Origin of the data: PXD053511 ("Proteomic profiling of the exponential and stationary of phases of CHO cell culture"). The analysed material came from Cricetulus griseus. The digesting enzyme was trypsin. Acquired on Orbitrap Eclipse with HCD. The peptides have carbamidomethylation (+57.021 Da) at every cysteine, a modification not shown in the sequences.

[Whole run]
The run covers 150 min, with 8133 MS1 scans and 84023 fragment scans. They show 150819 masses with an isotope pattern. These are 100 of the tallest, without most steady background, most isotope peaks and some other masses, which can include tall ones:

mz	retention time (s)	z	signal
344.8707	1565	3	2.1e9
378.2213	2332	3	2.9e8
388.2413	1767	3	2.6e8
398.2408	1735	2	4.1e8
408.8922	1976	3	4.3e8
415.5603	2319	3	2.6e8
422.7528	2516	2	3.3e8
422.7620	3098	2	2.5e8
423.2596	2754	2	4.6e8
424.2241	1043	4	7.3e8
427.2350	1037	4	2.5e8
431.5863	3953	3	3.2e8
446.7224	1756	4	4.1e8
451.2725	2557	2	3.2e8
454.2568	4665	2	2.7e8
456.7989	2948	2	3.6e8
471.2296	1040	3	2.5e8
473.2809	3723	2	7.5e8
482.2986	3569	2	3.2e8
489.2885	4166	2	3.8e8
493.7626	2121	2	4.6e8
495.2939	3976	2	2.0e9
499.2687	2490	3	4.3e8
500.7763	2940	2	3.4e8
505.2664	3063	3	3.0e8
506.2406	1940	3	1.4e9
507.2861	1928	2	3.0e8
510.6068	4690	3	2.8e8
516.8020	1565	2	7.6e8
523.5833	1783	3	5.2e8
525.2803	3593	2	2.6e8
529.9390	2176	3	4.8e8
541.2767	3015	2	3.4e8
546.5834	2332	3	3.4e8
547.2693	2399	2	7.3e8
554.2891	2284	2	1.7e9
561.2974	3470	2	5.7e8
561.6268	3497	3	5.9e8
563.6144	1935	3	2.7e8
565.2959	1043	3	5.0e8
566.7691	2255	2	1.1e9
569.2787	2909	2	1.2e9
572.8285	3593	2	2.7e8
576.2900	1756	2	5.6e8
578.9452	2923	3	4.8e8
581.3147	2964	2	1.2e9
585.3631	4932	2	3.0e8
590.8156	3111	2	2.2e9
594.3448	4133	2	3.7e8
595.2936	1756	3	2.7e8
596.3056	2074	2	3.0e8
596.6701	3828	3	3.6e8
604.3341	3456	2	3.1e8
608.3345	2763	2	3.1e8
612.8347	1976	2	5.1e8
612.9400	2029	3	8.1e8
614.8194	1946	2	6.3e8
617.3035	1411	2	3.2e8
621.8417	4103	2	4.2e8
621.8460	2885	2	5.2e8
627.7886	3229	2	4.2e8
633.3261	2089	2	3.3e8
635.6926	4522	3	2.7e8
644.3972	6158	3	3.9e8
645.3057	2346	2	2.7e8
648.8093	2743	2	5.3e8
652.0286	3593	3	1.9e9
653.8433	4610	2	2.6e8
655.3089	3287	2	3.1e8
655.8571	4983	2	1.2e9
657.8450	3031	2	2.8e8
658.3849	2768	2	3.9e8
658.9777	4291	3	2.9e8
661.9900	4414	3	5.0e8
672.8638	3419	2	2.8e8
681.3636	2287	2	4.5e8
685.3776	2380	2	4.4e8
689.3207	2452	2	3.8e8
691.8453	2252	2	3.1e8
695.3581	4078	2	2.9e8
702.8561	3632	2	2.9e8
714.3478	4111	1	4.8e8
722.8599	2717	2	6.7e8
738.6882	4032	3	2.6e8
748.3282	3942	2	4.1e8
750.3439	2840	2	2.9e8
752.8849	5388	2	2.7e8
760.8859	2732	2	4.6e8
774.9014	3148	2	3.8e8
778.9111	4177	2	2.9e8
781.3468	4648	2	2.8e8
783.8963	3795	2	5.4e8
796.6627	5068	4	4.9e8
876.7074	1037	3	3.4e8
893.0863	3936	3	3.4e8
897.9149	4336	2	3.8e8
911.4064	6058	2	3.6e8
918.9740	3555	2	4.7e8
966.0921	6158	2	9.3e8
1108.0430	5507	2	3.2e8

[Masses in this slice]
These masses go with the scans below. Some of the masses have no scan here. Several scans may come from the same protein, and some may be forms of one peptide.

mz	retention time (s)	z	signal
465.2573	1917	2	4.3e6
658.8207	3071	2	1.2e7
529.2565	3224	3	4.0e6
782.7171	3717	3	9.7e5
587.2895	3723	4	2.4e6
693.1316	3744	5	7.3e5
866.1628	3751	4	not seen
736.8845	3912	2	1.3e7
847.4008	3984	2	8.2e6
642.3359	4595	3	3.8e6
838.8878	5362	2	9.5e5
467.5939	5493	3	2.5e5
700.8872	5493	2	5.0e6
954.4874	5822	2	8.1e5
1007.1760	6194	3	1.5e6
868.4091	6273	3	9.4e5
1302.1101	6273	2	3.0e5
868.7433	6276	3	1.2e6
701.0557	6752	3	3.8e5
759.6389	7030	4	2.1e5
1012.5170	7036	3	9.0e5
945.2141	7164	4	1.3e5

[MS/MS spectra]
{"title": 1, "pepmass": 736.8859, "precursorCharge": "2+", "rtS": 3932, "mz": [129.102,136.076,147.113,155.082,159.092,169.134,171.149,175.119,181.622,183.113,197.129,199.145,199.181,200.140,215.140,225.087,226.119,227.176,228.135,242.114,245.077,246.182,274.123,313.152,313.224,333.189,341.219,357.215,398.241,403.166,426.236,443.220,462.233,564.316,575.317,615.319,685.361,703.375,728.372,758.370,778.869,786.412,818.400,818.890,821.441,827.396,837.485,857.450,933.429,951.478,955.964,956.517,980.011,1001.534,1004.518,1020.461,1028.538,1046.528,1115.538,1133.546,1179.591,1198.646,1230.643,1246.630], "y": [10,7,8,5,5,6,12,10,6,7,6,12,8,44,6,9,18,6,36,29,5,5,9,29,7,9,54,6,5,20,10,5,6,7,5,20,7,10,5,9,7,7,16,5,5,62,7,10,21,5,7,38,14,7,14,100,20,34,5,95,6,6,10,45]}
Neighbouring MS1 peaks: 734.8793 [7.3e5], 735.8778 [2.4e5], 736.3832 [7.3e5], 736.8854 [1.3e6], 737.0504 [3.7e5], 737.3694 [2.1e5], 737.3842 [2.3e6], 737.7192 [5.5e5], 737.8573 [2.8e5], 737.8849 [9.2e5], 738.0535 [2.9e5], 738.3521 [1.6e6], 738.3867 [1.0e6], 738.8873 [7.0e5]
Sequence: unknown
Seems to contain ions of: NLLLSDDQLEASR/2 at m/z 737.38, with y1 (175.119), b2 (228.135), y3 (333.189), b3 (341.219), y4 (462.233), y5 (575.317), y6 (703.375), y7 (818.400), y8 (933.429), y9 (1020.461), y10 (1133.546), y11 (1246.630)

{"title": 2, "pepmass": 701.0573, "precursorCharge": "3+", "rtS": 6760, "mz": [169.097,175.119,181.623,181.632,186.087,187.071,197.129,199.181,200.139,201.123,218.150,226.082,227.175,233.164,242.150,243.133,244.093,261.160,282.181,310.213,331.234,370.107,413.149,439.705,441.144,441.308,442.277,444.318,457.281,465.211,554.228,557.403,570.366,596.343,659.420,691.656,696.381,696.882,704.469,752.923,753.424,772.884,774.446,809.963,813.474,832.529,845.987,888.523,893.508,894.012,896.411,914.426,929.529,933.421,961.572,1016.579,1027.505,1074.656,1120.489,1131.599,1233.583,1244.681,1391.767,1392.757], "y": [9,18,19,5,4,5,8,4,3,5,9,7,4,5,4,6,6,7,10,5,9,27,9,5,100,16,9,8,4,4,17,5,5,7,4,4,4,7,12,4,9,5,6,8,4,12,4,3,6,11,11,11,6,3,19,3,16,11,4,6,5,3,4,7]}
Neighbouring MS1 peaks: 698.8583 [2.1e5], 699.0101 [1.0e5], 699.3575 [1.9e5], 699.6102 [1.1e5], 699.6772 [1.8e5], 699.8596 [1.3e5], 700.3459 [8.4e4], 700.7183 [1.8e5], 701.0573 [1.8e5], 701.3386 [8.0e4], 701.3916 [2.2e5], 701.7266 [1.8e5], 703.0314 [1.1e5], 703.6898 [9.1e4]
Sequence: (ac)-AGEQKPSSSLLEQFILLAK
Confidence in the match: firm
Other candidates: none found
Marked peaks: y2 +AK (218.150), y3 +L (331.234), y4 +L (444.318), y5 +I (557.403), y6 +F (704.469), y7 +Q (832.529), y8 +E (961.572), y9 +L (1074.656), b9 (914.426), b10 +L (1027.505), b14²⁺ (772.884), y2-H2O (200.139), y2-NH3 (201.123), b9-H2O (896.411)

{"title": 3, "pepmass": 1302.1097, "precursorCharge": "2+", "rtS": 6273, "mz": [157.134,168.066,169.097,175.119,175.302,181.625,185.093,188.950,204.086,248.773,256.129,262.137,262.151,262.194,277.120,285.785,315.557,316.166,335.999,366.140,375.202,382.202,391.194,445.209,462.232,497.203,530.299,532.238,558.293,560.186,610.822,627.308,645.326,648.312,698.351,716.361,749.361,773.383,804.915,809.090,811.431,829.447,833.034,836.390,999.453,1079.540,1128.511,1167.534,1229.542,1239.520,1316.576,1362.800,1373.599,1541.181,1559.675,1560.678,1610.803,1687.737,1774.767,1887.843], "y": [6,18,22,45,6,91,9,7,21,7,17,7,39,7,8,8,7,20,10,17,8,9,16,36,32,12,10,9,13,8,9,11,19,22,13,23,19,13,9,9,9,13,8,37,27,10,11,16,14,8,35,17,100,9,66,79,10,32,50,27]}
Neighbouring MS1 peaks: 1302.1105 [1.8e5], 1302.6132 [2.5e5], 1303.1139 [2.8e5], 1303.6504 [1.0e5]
Sequence: ALSPAFELSQWGSTEYSTWAESR
Confidence in the match: firm
Other candidates: none found
Marked peaks: y1 +R (175.119), y2 +S (262.151), y3 +E (391.194), y4 +A (462.232), y5 +W (648.312), y6 +T (749.361), y7 +S (836.390), y8 +Y (999.453), y10 +TE (1229.542), y11 +S (1316.576), y12 +G (1373.599), y13 +W (1559.675), y14 +Q (1687.737), y15 +S (1774.767), y16 +L (1887.843), b7 (716.361), b8 +L (829.447), y4-NH3 (445.209), b7-H2O (698.351), b8-H2O (811.431), a2 (157.134), internal-PA (169.097), internal-SP (185.093), internal-SPA (256.129), internal-FE (277.120), internal-PAF (316.166), internal-PAFEL (558.293), internal-PAFELS (645.326), y13+i (1560.678)

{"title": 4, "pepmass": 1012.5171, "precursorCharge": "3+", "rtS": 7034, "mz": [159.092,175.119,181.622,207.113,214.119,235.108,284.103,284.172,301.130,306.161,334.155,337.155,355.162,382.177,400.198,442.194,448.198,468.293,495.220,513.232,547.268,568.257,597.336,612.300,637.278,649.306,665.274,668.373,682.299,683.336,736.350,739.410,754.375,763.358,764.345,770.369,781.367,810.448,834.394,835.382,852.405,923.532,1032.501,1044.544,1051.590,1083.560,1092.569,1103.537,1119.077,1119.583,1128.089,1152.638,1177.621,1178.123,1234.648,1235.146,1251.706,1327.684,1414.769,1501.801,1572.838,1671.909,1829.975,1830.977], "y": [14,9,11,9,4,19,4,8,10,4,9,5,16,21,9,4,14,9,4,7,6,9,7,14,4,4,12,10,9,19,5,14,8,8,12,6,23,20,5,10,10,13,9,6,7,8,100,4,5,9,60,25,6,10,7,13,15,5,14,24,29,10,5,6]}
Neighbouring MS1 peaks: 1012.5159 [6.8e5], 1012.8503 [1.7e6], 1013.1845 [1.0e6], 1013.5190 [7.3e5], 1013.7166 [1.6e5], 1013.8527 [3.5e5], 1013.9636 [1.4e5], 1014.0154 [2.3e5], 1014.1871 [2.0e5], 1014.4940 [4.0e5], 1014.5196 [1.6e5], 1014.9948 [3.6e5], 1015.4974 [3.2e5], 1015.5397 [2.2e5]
Sequence: SFFWNVAPGAESAVASYVTQLAAAEALHK
Confidence in the match: firm
Other candidates: none found
Marked peaks: y2 +HK (284.172), y4 +AL (468.293), y5 +E (597.336), y6 +A (668.373), y7 +A (739.410), y8 +A (810.448), y9 +L (923.532), y10 +Q (1051.590), y11 +T (1152.638), y12 +V (1251.706), y13 +Y (1414.769), y14 +S (1501.801), y15 +A (1572.838), y16 +V (1671.909), y18 +SA (1829.975), y22²⁺ (1092.569), y23²⁺ +A (1128.089), y24²⁺ +V (1177.621), y25²⁺ +N (1234.648), y26²⁺ +W (1327.684), b2 +SF (235.108), b3 +F (382.177), b4 +W (568.257), b5 +N (682.299), b6 +V (781.367), b7 +A (852.405), y22-H2O²⁺ (1083.560), y23-H2O²⁺ (1119.077), y23-NH3²⁺ (1119.583), b5-NH3 (665.274), b6-H2O (763.358), b6-NH3 (764.345), b7-H2O (834.394), b7-NH3 (835.382), a2 (207.113), internal-NV (214.119), internal-WN (301.130), internal-FW-CO (306.161), internal-FW (334.155), internal-PGAE (355.162), internal-WNV (400.198), internal-PGAES (442.194), internal-FWN (448.198), internal-PGAESA (513.232), internal-FWNV (547.268), Imm-W (159.092), y24²⁺+i (1178.123), y25²⁺+i (1235.146), y18+i (1830.977)

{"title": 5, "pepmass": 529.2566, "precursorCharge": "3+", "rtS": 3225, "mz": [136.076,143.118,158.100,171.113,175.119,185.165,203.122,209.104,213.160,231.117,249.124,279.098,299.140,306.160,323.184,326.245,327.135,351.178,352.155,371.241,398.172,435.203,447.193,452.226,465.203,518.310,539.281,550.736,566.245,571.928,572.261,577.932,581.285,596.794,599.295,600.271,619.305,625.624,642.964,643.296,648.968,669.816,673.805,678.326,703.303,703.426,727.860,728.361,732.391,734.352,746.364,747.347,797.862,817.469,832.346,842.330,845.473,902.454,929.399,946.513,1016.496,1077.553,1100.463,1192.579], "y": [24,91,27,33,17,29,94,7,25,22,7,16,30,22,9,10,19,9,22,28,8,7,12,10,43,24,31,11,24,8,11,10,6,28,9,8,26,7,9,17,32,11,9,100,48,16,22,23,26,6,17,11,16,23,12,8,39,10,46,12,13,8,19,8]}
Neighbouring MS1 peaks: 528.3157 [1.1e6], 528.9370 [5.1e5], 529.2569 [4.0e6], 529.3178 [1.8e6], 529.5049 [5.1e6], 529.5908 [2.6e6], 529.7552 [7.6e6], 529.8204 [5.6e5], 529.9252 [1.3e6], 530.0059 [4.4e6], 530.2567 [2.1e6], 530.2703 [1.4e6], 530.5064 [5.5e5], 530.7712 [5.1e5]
Sequence: MVYDMENGKFPVR
Confidence in the match: firm
Other candidates: none found
Marked peaks: y1 +R (175.119), y3 +PV (371.241), y4 +F (518.310), y6 +GK (703.426), y7 +N (817.469), y8 +E (946.513), y9 +M (1077.553), y9²⁺ (539.281), y10 +D (1192.579), y10²⁺ (596.794), y11²⁺ +Y (678.326), y12²⁺ +V (727.860), b2 +MV (231.117), y11-NH3²⁺ (669.816), a2 (203.122), Imm-Y (136.076), y12²⁺+i (728.361)
Probably mixed in: AVAAAHTFFVGNPEHMEMR/4 at m/z 529.50, with b2 (171.113), y2 (306.160), y3 (435.203), y4 (566.245), y5 (703.303), y6 (832.346), y7 (929.399), y9 (1100.463)

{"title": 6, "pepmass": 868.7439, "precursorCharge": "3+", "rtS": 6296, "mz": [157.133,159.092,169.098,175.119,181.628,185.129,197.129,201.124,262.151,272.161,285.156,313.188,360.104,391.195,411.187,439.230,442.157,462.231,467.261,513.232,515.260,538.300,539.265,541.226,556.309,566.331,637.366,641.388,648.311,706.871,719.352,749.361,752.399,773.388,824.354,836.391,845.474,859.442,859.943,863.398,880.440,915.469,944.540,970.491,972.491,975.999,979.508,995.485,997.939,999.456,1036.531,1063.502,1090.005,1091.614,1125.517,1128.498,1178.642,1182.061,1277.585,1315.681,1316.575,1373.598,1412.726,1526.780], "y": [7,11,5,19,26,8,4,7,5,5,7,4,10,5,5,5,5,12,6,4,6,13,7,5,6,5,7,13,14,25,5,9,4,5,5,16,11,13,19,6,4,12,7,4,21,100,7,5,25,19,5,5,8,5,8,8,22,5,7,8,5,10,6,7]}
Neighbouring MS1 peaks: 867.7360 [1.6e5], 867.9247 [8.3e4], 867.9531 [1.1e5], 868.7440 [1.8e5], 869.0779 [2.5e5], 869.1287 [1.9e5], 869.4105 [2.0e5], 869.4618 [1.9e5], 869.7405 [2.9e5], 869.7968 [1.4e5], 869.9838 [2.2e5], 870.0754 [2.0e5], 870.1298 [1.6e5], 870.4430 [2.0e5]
Sequence: ALSPAFELSQWGSTEYSTWAESR selected as M+1
Confidence in the match: firm
Other candidates: none found
Marked peaks: y1 +R (175.119), y2 +S (262.151), y3 +E (391.195), y4 +A (462.231), y5 +W (648.311), y6 +T (749.361), y7 +S (836.391), y8 +Y (999.456), y9 +E (1128.498), y11 +ST (1316.575), y12 +G (1373.598), b2 +AL (185.129), b3 +S (272.161), a2 (157.133), internal-LSQW (515.260), Imm-W (159.092)

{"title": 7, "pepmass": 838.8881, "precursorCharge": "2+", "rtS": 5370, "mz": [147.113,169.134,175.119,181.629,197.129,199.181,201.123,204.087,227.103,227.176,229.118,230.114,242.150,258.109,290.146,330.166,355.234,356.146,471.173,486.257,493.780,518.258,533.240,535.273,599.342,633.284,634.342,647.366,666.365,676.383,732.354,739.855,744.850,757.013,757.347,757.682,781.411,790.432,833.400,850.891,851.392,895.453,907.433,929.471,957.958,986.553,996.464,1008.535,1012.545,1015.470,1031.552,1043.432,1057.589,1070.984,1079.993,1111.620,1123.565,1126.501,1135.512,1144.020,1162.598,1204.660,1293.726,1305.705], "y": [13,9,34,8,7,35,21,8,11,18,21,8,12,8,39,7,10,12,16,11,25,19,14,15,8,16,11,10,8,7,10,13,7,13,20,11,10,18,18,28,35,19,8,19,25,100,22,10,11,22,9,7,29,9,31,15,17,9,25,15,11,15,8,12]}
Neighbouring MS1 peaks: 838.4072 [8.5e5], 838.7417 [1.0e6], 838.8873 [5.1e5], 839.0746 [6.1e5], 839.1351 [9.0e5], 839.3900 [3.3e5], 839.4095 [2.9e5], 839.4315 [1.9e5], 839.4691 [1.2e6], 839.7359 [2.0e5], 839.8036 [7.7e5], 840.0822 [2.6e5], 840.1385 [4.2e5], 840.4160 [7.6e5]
Sequence: (pyro)-QSPEEDLNFVTDTAK
Confidence in the match: good
Other candidates: none found
Marked peaks: y1 +K (147.113), y5 (535.273), y6 +V (634.342), y7 +F (781.411), y8 +N (895.453), y9 +L (1008.535), y10 +D (1123.565), y13²⁺ +PEE (739.855), b9 (1043.432), y2-NH3 (201.123)
Probably mixed in: VETGVLKPGMVVTFAPVNVTTEVK/3 at m/z 839.14, with b2 (229.118), b3 (330.166), b5 (486.257), b6 (599.342), y7 (790.432), y9 (986.553), b10 (1012.545), y10 (1057.589), b11 (1111.620), y11 (1204.660), y12 (1305.705)

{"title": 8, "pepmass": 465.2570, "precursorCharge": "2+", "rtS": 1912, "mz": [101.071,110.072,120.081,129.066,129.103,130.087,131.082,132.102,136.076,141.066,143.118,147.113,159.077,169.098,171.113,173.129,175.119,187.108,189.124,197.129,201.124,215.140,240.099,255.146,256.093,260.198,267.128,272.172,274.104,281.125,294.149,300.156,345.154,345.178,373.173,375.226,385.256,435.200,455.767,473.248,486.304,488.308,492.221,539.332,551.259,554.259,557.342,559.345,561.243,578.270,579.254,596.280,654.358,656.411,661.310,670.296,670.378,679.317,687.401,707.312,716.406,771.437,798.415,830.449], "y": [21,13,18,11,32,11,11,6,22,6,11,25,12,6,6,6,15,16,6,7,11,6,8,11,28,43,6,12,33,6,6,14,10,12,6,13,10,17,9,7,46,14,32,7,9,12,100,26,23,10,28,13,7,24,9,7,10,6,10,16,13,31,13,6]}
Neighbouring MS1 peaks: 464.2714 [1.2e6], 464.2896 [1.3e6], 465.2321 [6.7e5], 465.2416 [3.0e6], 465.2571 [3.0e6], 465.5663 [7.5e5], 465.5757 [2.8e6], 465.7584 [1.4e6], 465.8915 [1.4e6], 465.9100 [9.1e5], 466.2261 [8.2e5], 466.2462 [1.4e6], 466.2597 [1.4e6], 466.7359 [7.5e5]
Sequence: ASDVATLPR
Confidence in the match: firm
Other candidates: none found
Marked peaks: y1 +R (175.119), y2 +P (272.172), y3 +L (385.256), y4 +T (486.304), y5 +A (557.342), y6 +V (656.411), y7 +D (771.437), b2 +AS (159.077), b3 +D (274.104), b4 +V (373.173), y2-NH3 (255.146), y5-H2O (539.332), b2-H2O (141.066), b3-H2O (256.093), a2 (131.082), a4 (345.178)
Probably mixed in: RYDGSQQALDLK/3 at m/z 465.24, with y1 (147.113), y2 (260.198), y3 (375.226), b3 (435.200), y4 (488.308), b4 (492.221), y5 (559.345), b5 (579.254), y6 (687.401), b6 (707.312)

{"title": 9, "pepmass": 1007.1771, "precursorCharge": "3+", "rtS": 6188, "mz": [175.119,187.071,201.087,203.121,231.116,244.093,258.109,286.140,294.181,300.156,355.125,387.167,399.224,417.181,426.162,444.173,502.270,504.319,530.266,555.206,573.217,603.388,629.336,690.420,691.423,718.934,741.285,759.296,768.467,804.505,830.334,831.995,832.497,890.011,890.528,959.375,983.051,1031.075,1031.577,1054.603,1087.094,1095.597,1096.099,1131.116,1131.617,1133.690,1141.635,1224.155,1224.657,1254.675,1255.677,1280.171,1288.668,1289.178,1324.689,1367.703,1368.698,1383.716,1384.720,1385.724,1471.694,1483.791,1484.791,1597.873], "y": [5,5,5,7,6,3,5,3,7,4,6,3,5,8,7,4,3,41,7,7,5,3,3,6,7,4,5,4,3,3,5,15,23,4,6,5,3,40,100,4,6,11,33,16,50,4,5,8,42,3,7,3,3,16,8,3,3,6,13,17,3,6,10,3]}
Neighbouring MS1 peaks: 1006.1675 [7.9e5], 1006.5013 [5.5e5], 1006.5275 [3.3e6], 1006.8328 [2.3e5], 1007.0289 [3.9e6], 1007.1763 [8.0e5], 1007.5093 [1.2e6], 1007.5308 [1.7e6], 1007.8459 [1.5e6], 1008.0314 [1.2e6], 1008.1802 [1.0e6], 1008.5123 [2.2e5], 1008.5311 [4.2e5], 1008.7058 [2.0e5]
Sequence: EGGEAEWAEPWDGAVFRPPAPLGAVGVVR
Confidence in the match: good
Other candidates: none found
Marked peaks: y1 +R (175.119), y17²⁺ (831.995), y20²⁺ +PWD (1031.075), y21²⁺ +E (1095.597), y22²⁺ +A (1131.116), y23²⁺ +W (1224.155), y24²⁺ +E (1288.668), b2 +EG (187.071), b3 +G (244.093), b5 +EA (444.173), b6 +E (573.217), b7 +W (759.296), b8 +A (830.334), b9 +E (959.375), y24-NH3²⁺ (1280.171), b4-H2O (355.125), b5-H2O (426.162), b6-H2O (555.206), b7-H2O (741.285), internal-GEA (258.109), internal-AEW (387.167), y17²⁺+i (832.497)
Probably mixed in: MVADLVENSYSISVPIFK/2 at m/z 1006.53, with b2 (231.116), y2 (294.181), b4 (417.181), y4 (504.319), b5 (530.266), y5 (603.388), b6 (629.336), y6 (690.420), y11 (1254.675), y12 (1383.716)

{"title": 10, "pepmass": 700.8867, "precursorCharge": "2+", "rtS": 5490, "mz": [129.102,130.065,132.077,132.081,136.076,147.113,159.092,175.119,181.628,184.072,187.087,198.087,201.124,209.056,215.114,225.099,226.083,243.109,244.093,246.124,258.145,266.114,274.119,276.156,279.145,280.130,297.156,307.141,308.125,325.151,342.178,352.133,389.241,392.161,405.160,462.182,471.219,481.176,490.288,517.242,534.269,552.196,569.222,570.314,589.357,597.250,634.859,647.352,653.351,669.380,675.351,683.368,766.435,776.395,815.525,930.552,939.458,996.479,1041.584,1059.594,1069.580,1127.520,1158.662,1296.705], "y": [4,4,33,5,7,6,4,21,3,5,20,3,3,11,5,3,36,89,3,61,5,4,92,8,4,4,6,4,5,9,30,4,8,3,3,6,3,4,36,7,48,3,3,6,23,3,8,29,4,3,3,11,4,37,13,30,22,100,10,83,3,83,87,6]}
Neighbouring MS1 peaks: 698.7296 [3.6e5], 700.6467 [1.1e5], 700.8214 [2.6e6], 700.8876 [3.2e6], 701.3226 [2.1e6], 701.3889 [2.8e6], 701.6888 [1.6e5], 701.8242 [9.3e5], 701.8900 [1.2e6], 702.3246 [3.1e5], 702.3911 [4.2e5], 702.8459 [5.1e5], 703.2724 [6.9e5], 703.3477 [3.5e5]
Sequence: NQVEDLLVTLEK
Confidence in the match: firm
Other candidates: none found
Marked peaks: y1 +K (147.113), y2 +E (276.156), y3 +L (389.241), y4 +T (490.288), y5 +V (589.357), y7 +LL (815.525), y8 +D (930.552), y9 +E (1059.594), y10 +V (1158.662), b2 +NQ (243.109), b3 +V (342.178), b4 +E (471.219), y1-H2O (129.102), y2-H2O (258.145), y9-H2O (1041.584), y11-H2O²⁺ (634.859), b2-H2O (225.099), b2-NH3 (226.083), b3-NH3 (325.151), b5-NH3 (569.222), a2 (215.114), internal-VT (201.124)
Probably mixed in: SWMGYELPFDR/2 at m/z 700.82, with y1 (175.119), b2 (274.119), b3 (405.160), b4 (462.182), y4 (534.269), y5 (647.352), y6 (776.395), y7 (939.458), y8 (996.479), y9 (1127.520)

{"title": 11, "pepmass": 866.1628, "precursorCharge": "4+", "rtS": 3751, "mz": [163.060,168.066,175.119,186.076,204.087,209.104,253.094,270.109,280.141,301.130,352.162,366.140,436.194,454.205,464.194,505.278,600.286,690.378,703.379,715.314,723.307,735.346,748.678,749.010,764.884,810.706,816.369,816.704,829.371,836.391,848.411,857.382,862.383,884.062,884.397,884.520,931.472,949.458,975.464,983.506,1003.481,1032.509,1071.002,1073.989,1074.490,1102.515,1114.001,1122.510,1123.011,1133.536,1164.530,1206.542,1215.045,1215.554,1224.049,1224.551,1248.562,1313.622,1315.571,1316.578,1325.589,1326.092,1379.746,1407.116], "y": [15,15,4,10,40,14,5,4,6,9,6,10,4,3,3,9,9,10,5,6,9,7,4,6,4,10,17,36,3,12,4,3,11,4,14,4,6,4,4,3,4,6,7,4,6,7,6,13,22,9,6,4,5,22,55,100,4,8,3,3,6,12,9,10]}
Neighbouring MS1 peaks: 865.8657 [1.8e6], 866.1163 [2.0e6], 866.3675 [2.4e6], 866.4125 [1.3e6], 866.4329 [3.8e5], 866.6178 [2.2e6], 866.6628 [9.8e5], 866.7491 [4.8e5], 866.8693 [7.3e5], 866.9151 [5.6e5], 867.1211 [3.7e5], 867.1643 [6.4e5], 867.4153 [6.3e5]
Sequence: AHASSPGDIPVPEPHIAQPSHMNCPMPTPGFGK
Confidence in the match: good
Other candidates: none found
Marked peaks: y5 (505.278), y7 +PT (703.379), y9 +PM (931.472), y15²⁺ (829.371), y20²⁺ (1102.515), y20³⁺ (735.346), y22²⁺ +PE (1215.554), y22³⁺ (810.706), y24²⁺ +PV (1313.622), y28³⁺ (1003.481), b2 +AH (209.104), b3 +A (280.141), b5 +SS (454.205), b8 +PGD (723.307), b9 +I (836.391), b11 +PV (1032.509), y16-H2O²⁺ (884.397), b5-H2O (436.194), internal-PGD (270.109)

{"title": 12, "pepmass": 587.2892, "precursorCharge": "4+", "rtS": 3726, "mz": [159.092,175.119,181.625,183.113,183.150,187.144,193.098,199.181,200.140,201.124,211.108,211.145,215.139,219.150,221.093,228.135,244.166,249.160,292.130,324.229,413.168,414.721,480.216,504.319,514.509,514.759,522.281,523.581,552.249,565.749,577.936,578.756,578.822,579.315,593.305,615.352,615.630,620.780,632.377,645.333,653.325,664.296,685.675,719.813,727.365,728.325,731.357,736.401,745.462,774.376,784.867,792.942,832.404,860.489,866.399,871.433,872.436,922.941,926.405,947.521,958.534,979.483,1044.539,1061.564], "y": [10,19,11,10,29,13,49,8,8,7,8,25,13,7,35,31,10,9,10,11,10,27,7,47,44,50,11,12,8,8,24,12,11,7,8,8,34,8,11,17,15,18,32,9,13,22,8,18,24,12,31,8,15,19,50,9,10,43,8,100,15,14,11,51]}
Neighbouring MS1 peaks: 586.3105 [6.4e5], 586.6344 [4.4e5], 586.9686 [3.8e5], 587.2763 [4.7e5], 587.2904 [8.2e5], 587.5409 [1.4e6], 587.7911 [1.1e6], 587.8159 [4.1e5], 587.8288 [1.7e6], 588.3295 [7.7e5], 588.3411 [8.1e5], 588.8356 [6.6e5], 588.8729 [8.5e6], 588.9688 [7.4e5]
Sequence: GYAPLLYLQSHCDVPADRDR
Confidence in the match: firm
Other candidates: none found
Marked peaks: y1 +R (175.119), y7²⁺ (414.721), y9²⁺ +CD (552.249), y10²⁺ +H (620.780), y11²⁺ +S (664.296), y12²⁺ +Q (728.325), y13²⁺ +L (784.867), y13³⁺ (523.581), y14²⁺ +Y (866.399), y14³⁺ (577.936), y15²⁺ +L (922.941), y15³⁺ (615.630), y16²⁺ +L (979.483), y16³⁺ (653.325), y17³⁺ +P (685.675), y17⁴⁺ (514.509), b2 +GY (221.093), b3 +A (292.130), b6 +PLL (615.352), y12-NH3²⁺ (719.813), a2 (193.098), internal-PLL (324.229), y17⁴⁺+i (514.759)
Probably mixed in: INSDLQPFIK/2 at m/z 587.83, with b2 (228.135), y4 (504.319), y5 (632.377), y6 (745.462), y7 (860.489), y8 (947.521), y9 (1061.564)

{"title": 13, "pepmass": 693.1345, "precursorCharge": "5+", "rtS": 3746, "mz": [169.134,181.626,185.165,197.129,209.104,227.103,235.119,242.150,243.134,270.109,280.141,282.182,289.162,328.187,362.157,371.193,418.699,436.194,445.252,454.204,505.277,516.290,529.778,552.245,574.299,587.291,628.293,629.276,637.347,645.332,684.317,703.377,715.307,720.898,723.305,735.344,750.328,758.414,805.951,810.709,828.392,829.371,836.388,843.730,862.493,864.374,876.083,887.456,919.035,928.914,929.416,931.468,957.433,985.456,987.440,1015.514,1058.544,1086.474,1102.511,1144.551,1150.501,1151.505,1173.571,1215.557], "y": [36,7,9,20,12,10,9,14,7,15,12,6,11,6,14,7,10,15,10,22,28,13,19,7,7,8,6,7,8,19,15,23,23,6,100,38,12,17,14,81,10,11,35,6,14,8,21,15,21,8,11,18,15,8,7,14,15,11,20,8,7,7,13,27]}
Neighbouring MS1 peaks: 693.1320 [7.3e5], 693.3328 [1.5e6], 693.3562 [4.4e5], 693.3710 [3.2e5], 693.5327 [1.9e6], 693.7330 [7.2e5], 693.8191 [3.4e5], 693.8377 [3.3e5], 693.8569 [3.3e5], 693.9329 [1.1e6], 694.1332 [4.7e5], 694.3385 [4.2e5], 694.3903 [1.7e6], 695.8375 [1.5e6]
The same neutral mass as scan 11, at another charge and at about the same time. Shared peaks include scan 11's y5, y7, y9, y15²⁺, y20²⁺, y20³⁺, y22²⁺ and y22³⁺.
Sequence: AHASSPGDIPVPEPHIAQPSHMNCPMPTPGFGK
Confidence in the match: good
Other candidates: none found
Marked peaks: y5 (505.277), y7 +PT (703.377), y9 +PM (931.468), y15²⁺ (829.371), y17²⁺ +AQ (928.914), y18²⁺ +I (985.456), y20²⁺ +PH (1102.511), y20³⁺ (735.344), y22²⁺ +PE (1215.557), y22³⁺ (810.709), y23³⁺ +V (843.730), y24³⁺ +P (876.083), b2 +AH (209.104), b3 +A (280.141), b5 +SS (454.204), b8 +PGD (723.305), b8²⁺ (362.157), b9 +I (836.388), b9²⁺ (418.699), b5-H2O (436.194), internal-PV-CO (169.134), internal-PV (197.129), internal-PE (227.103), internal-PH (235.119), internal-PGD (270.109), internal-PEPHI (574.299), internal-PEPHIA (645.332), y17²⁺+i (929.416)

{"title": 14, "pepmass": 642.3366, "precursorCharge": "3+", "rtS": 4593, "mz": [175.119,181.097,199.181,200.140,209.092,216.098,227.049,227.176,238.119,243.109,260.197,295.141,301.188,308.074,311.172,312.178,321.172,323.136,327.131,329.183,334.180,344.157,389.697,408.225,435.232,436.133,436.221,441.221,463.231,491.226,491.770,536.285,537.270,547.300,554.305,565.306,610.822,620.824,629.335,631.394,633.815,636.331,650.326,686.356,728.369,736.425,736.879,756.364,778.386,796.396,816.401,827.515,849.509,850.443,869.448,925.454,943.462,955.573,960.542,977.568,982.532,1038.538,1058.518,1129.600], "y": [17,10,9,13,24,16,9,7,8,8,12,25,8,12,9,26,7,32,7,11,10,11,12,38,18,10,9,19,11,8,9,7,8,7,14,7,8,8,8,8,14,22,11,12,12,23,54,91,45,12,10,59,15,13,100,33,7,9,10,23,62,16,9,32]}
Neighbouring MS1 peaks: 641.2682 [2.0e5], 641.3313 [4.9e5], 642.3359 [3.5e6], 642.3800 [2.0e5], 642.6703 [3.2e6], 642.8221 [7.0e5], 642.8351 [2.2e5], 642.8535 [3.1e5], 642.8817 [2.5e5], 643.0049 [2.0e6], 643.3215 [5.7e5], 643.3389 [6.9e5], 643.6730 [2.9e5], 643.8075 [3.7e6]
Sequence: QPGGITNQFLLDSLEHR
Confidence in the match: firm
Other candidates: none found
Marked peaks: y1 +R (175.119), y2 +H (312.178), y3 +E (441.221), y4 +L (554.305), y5²⁺ +S (321.172), y6 +D (756.364), y7 +L (869.448), y7²⁺ (435.232), y8 +L (982.532), y8²⁺ (491.770), y9 +F (1129.600), y9²⁺ (565.306), y10²⁺ +Q (629.335), y11²⁺ +N (686.356), y12²⁺ +T (736.879), y15²⁺ +GGI (850.443), b8 (796.396), b9 +F (943.462), y10-NH3²⁺ (620.824), y12-NH3²⁺ (728.369), b2-NH3 (209.092), b4-NH3 (323.136), b5-NH3 (436.221), b6-H2O (536.285), b6-NH3 (537.270), b7-H2O (650.326), b8-H2O (778.386), b9-H2O (925.454), b10-H2O (1038.538), p-H2O³⁺ (636.331), internal-LL-CO (199.181), internal-TN (216.098), internal-LL (227.176), internal-NQ (243.109), internal-ITN-H2O (311.172), internal-ITN (329.183), internal-TNQ (344.157), internal-TNQF (491.226)
Probably mixed in: CM(ox)QLTDFILK/2 at m/z 642.82, with y2 (260.197), b2 (308.074), b3 (436.133), y6 (736.425), y7 (849.509), y8 (977.568)

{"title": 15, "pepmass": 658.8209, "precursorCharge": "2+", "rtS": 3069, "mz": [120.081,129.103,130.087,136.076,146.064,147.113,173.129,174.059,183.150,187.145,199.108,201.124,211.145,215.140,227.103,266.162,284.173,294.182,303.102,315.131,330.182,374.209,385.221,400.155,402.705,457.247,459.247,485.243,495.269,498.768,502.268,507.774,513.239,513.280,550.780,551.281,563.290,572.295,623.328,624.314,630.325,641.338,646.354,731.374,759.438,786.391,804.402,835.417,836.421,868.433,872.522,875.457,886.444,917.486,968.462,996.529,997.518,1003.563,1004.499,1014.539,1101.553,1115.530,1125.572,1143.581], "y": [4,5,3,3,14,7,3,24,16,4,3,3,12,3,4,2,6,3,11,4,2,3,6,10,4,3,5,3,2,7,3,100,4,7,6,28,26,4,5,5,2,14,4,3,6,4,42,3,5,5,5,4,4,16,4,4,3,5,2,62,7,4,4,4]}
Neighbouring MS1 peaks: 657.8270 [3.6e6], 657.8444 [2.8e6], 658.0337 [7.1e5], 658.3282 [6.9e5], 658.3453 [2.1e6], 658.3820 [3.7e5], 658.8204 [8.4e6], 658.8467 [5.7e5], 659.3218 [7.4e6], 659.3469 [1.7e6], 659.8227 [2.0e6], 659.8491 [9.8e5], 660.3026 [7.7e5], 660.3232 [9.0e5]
Sequence: (ac)-MEPLYQQTHK
Confidence in the match: firm
Other candidates: none found
Marked peaks: y1 +K (147.113), y2 +H (284.173), y3 +T (385.221), y4 +Q (513.280), y5 +Q (641.338), y6 +Y (804.402), y6²⁺ (402.705), y7 +L (917.486), y7²⁺ (459.247), y8 +P (1014.539), y8²⁺ (507.774), y9 +E (1143.581), y9²⁺ (572.295), b1 +(ac)-M (174.059), b2 +E (303.102), b3 +P (400.155), b4 +L (513.239), y1-H2O (129.103), y1-NH3 (130.087), y2-H2O (266.162), y4-H2O (495.269), y5-H2O (623.328), y5-NH3 (624.314), y6-H2O (786.391), y8-H2O (996.529), y8-NH3 (997.518), y8-H2O²⁺ (498.768), y9-H2O (1125.572), y9-H2O²⁺ (563.290), a1 (146.064), a4 (485.243), internal-PL-CO (183.150), internal-EP-CO (199.108), internal-PL (211.145), internal-EP (227.103), internal-PLY (374.209), internal-PLYQ (502.268), internal-PLYQQ (630.325), internal-PLYQQT (731.374), Imm-Y (136.076)
Probably mixed in: DAQMLIEDVKR/2 at m/z 659.35, with b3 (315.131), y5 (646.354), y6 (759.438), y7 (872.522), y8 (1003.563)

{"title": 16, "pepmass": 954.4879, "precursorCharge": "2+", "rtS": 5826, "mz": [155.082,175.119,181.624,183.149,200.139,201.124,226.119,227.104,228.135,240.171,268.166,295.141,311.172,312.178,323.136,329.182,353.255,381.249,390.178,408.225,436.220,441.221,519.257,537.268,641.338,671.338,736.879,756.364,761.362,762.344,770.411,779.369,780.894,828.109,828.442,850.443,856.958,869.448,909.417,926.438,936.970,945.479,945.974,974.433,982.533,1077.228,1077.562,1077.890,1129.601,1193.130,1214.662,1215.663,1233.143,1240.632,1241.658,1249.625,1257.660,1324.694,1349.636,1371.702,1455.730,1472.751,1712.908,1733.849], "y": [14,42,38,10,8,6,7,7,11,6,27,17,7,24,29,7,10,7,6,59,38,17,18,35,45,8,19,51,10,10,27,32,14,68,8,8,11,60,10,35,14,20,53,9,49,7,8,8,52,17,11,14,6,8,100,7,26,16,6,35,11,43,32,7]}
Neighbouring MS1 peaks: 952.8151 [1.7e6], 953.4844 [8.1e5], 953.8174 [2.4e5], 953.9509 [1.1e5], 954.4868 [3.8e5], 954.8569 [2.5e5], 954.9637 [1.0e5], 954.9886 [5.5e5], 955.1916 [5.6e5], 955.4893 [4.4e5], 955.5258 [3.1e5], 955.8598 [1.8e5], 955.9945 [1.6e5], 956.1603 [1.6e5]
Relative to scan 14, this peptide measures about 17.03 Da lighter. Recurring here: that scan's y2, y3, y6, y7, y8, y9, y12²⁺ and y15²⁺. Moved by the same mass: scan 14's b8 to 779.369, b9 to 926.438.
Sequence: (pyro)-QPGGITNQFLLDSLEHR
Confidence in the match: firm
Other candidates: none found
Marked peaks: y1 +R (175.119), y2 +H (312.178), y3 +E (441.221), y5 +SL (641.338), y6 +D (756.364), y7 +L (869.448), y8 +L (982.533), y9 +F (1129.601), y10 +Q (1257.660), y11 +N (1371.702), y12 +T (1472.751), y12²⁺ (736.879), y15²⁺ +GGI (850.443), b4 (323.136), b5 +I (436.220), b6 +T (537.268), b8 +NQ (779.369), b9 +F (926.438), b16 (1733.849), y10-NH3 (1240.632), y12-NH3 (1455.730), b6-H2O (519.257), b8-H2O (761.362), b8-NH3 (762.344), b9-NH3 (909.417), b12-H2O (1249.625), a4 (295.141), a5 (408.225), p-H2O²⁺ (945.479), p-NH3²⁺ (945.974), internal-SL (201.124), internal-GGI (228.135), internal-ITN-H2O (311.172), internal-ITN (329.182), internal-NQF (390.178)
Probably mixed in: GPILPPESFLVPYKPNQDQILNNLR/3 at m/z 954.86, with b2 (155.082), b3 (268.166), b4 (381.249), y11 (1324.694), y14 (1712.908)

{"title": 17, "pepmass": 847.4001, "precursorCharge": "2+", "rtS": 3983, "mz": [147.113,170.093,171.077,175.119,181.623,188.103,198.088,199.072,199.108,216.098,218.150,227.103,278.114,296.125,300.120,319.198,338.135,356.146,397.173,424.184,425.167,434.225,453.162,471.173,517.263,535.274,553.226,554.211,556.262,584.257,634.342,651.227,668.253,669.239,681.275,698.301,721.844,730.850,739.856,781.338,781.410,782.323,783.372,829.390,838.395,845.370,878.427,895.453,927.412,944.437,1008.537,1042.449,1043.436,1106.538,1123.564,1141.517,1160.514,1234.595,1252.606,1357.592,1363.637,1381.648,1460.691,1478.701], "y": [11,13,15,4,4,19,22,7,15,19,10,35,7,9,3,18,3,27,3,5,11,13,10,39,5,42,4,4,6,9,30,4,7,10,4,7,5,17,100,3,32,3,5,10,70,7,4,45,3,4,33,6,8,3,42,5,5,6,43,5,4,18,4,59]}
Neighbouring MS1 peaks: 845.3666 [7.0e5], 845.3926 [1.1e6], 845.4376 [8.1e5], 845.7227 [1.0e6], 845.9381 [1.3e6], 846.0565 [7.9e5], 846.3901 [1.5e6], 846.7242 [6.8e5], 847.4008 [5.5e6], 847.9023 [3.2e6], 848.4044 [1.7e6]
Against scan 7, this peptide measures about 17.02 Da heavier. Shared peaks include that scan's y1, y5, y6, y7, y8, y9, y10 and y13²⁺.
Sequence: QSPEEDLNFVTDTAK
Confidence in the match: firm
Other candidates: none found
Marked peaks: y1 +K (147.113), y2 +A (218.150), y3 +T (319.198), y4 +D (434.225), y5 +T (535.274), y6 +V (634.342), y7 +F (781.410), y8 +N (895.453), y9 +L (1008.537), y10 +D (1123.564), y11 +E (1252.606), y12 +E (1381.648), y13 +P (1478.701), y13²⁺ (739.856), y14²⁺ +S (783.372), b2 +QS (216.098), y5-H2O (517.263), y8-NH3 (878.427), y10-NH3 (1106.538), y11-H2O (1234.595), y12-H2O (1363.637), y13-H2O (1460.691), y13-H2O²⁺ (730.850), b2-H2O (198.088), b2-NH3 (199.072), b3-NH3 (296.125), b4-H2O (424.184), b4-NH3 (425.167), b5-H2O (553.226), b5-NH3 (554.211), b6-H2O (668.253), b6-NH3 (669.239), b7-H2O (781.338), b7-NH3 (782.323), b9-H2O (1042.449), b9-NH3 (1043.436), b10-H2O (1141.517), b12-H2O (1357.592), a2 (188.103), p-H2O²⁺ (838.395), internal-PE-CO (199.108), internal-PE (227.103), internal-PEE-H2O (338.135), internal-PEE (356.146), internal-PEED (471.173), internal-PEEDL (584.257), internal-PEEDLN (698.301)

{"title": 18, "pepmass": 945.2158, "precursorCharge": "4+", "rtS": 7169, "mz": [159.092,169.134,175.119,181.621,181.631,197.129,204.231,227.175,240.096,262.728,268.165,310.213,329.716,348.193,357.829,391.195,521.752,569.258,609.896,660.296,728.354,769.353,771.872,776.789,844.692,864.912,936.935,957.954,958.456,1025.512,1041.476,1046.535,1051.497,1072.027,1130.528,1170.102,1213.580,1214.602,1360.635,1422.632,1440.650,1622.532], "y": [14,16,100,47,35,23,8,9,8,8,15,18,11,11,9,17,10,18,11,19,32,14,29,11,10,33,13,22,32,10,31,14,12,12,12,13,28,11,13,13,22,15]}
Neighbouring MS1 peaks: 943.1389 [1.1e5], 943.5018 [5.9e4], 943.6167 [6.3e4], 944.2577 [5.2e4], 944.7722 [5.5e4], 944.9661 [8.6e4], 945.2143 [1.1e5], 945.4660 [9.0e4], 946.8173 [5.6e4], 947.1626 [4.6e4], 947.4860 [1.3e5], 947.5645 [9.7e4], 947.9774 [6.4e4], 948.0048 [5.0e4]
Sequence: GPESPTPGSTETADLPVLLWWSPGLFPHFPGDSER selected as M+1
Confidence in the match: good
Other candidates: none found
Marked peaks: y1 +R (175.119), y3 +SE (391.195), y6 +PGD (660.296), y9 +PHF (1041.476), y13²⁺ (728.354), y14²⁺ +S (771.872), y15²⁺ +W (864.912), y16²⁺ +W (957.954), b6 (569.258), b15 (1440.650), b15-H2O (1422.632), internal-PV-CO (169.134), internal-PV (197.129), internal-LL (227.175), internal-PGL (268.165), internal-LPV (310.213), Imm-W (159.092), y16²⁺+i (958.456)

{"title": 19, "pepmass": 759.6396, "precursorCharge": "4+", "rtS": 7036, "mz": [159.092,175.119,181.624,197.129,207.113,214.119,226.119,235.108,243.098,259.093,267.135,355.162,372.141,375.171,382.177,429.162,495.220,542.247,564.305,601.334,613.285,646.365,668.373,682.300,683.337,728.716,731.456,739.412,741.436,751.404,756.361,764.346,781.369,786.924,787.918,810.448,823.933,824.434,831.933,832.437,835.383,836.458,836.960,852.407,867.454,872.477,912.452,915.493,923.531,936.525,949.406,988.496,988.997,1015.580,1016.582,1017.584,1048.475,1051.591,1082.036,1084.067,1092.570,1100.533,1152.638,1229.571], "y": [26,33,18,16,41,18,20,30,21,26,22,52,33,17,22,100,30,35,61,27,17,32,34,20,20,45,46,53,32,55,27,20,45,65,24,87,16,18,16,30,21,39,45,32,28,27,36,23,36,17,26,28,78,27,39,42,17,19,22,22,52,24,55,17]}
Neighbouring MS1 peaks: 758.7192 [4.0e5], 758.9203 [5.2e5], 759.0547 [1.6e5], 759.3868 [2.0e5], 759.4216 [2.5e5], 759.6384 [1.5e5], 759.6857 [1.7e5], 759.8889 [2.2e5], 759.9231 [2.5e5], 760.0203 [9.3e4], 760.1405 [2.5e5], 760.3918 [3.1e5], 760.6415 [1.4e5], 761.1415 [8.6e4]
The same neutral mass as scan 4, in a different charge state and at about the same time. Shared peaks include that scan's b7, y6, y7, y8, y9, y10, y11 and y22²⁺.
Sequence: SFFWNVAPGAESAVASYVTQLAAAEALHK
Confidence in the match: firm
Other candidates: none found
Marked peaks: y6 (668.373), y7 +A (739.412), y8 +A (810.448), y9 +L (923.531), y10 +Q (1051.591), y11 +T (1152.638), y14²⁺ +SYV (751.404), y15²⁺ +A (786.924), y16²⁺ +V (836.458), y18²⁺ +SA (915.493), y22²⁺ (1092.570), y22³⁺ (728.716), b2 +SF (235.108), b3 +F (382.177), b5 +WN (682.300), b6 +V (781.369), b7 +A (852.407), b6-NH3 (764.346), b7-NH3 (835.383), a2 (207.113), internal-AAA (214.119), internal-APG (226.119), internal-PGAE (355.162), Imm-W (159.092), y16²⁺+i (836.960)

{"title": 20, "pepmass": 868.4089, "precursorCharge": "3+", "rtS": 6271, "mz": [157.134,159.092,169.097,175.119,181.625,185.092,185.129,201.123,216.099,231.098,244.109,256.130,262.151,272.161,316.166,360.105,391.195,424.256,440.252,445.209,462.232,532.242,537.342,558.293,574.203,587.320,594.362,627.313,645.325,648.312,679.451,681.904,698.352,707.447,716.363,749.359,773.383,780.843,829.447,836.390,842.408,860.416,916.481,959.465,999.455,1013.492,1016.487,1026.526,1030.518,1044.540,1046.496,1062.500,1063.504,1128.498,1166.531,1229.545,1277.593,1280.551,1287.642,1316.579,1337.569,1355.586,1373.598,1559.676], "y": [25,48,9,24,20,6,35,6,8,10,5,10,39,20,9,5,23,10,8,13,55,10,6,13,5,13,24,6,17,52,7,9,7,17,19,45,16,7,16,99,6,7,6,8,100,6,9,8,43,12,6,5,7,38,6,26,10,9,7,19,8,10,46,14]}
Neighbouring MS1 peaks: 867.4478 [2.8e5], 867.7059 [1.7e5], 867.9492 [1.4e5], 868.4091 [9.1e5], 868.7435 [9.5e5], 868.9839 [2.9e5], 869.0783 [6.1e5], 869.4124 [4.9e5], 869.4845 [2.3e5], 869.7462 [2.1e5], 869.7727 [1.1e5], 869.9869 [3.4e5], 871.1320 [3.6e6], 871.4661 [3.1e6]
The same neutral mass as scan 3, at another charge and at about the same time. The peaks in common include that scan's y5, y6, y7, y8, y10, y11, y12 and y13.
Sequence: ALSPAFELSQWGSTEYSTWAESR
Confidence in the match: firm
Other candidates: none found
Marked peaks: y1 +R (175.119), y2 +S (262.151), y3 +E (391.195), y4 +A (462.232), y5 +W (648.312), y6 +T (749.359), y7 +S (836.390), y8 +Y (999.455), y9 +E (1128.498), y10 +T (1229.545), y11 +S (1316.579), y12 +G (1373.598), y13 +W (1559.676), y20²⁺ (1166.531), b2 +AL (185.129), b3 +S (272.161), b5 +PA (440.252), b6 +F (587.320), b7 +E (716.363), b8 +L (829.447), b9 +S (916.481), b10 +Q (1044.540), b12 +WG (1287.642), y4-NH3 (445.209), y12-H2O (1355.586), b7-H2O (698.352), b10-H2O (1026.526), a2 (157.134), internal-PA (169.097), internal-SP (185.092), internal-LS (201.123), internal-SQ (216.099), internal-TE (231.098), internal-WG (244.109), internal-SPA (256.130), internal-PAF (316.166), internal-PAFEL (558.293), internal-PAFELS (645.325), Imm-W (159.092)

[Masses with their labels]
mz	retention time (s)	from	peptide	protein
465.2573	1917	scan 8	ASDVATLPR	Ncstn
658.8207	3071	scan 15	(ac)-MEPLYQQTHK	Gosr2
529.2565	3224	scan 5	MVYDMENGKFPVR	Ncstn
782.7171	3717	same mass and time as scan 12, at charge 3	GYAPLLYLQSHCDVPADRDR	Fut11
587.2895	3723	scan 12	GYAPLLYLQSHCDVPADRDR	Fut11
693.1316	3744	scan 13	AHASSPGDIPVPEPHIAQPSHMNCPMPTPGFGK	Fut11
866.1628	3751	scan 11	AHASSPGDIPVPEPHIAQPSHMNCPMPTPGFGK	Fut11
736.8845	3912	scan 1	unassigned	-
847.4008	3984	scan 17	QSPEEDLNFVTDTAK	Ncstn
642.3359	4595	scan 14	QPGGITNQFLLDSLEHR	Fut11
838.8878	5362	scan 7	(pyro)-QSPEEDLNFVTDTAK	Ncstn
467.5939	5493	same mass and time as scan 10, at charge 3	NQVEDLLVTLEK	Ncstn
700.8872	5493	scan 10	NQVEDLLVTLEK	Ncstn
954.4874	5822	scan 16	(pyro)-QPGGITNQFLLDSLEHR	Fut11
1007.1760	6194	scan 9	EGGEAEWAEPWDGAVFRPPAPLGAVGVVR	Fut11
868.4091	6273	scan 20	ALSPAFELSQWGSTEYSTWAESR	Ncstn
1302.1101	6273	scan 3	ALSPAFELSQWGSTEYSTWAESR	Ncstn
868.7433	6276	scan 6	ALSPAFELSQWGSTEYSTWAESR selected as M+1	Ncstn
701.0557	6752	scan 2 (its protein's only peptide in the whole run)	(ac)-AGEQKPSSSLLEQFILLAK	Cops7b (rests on one peptide)
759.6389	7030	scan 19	SFFWNVAPGAESAVASYVTQLAAAEALHK	Ncstn
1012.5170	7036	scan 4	SFFWNVAPGAESAVASYVTQLAAAEALHK	Ncstn
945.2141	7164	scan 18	GPESPTPGSTETADLPVLLWWSPGLFPHFPGDSER selected as M+1	Fut11

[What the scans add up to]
- Scans 3, 4, 5, 6, 7, 8, 10, 17, 19 and 20: 6 peptides of Nicastrin (Ncstn, A0A8C2QG42). These scans cover residues 286-323, 343-355, 392-403, 471-485 and 630-652 of its 709 residues.
- Scans 9, 11, 12, 13, 14, 16 and 18: 5 peptides of GDP-fucose protein O-fucosyltransferase (Fut11, G3GWP2). These scans cover residues 63-126, 238-257, 386-402 and 435-467 of its 524 residues.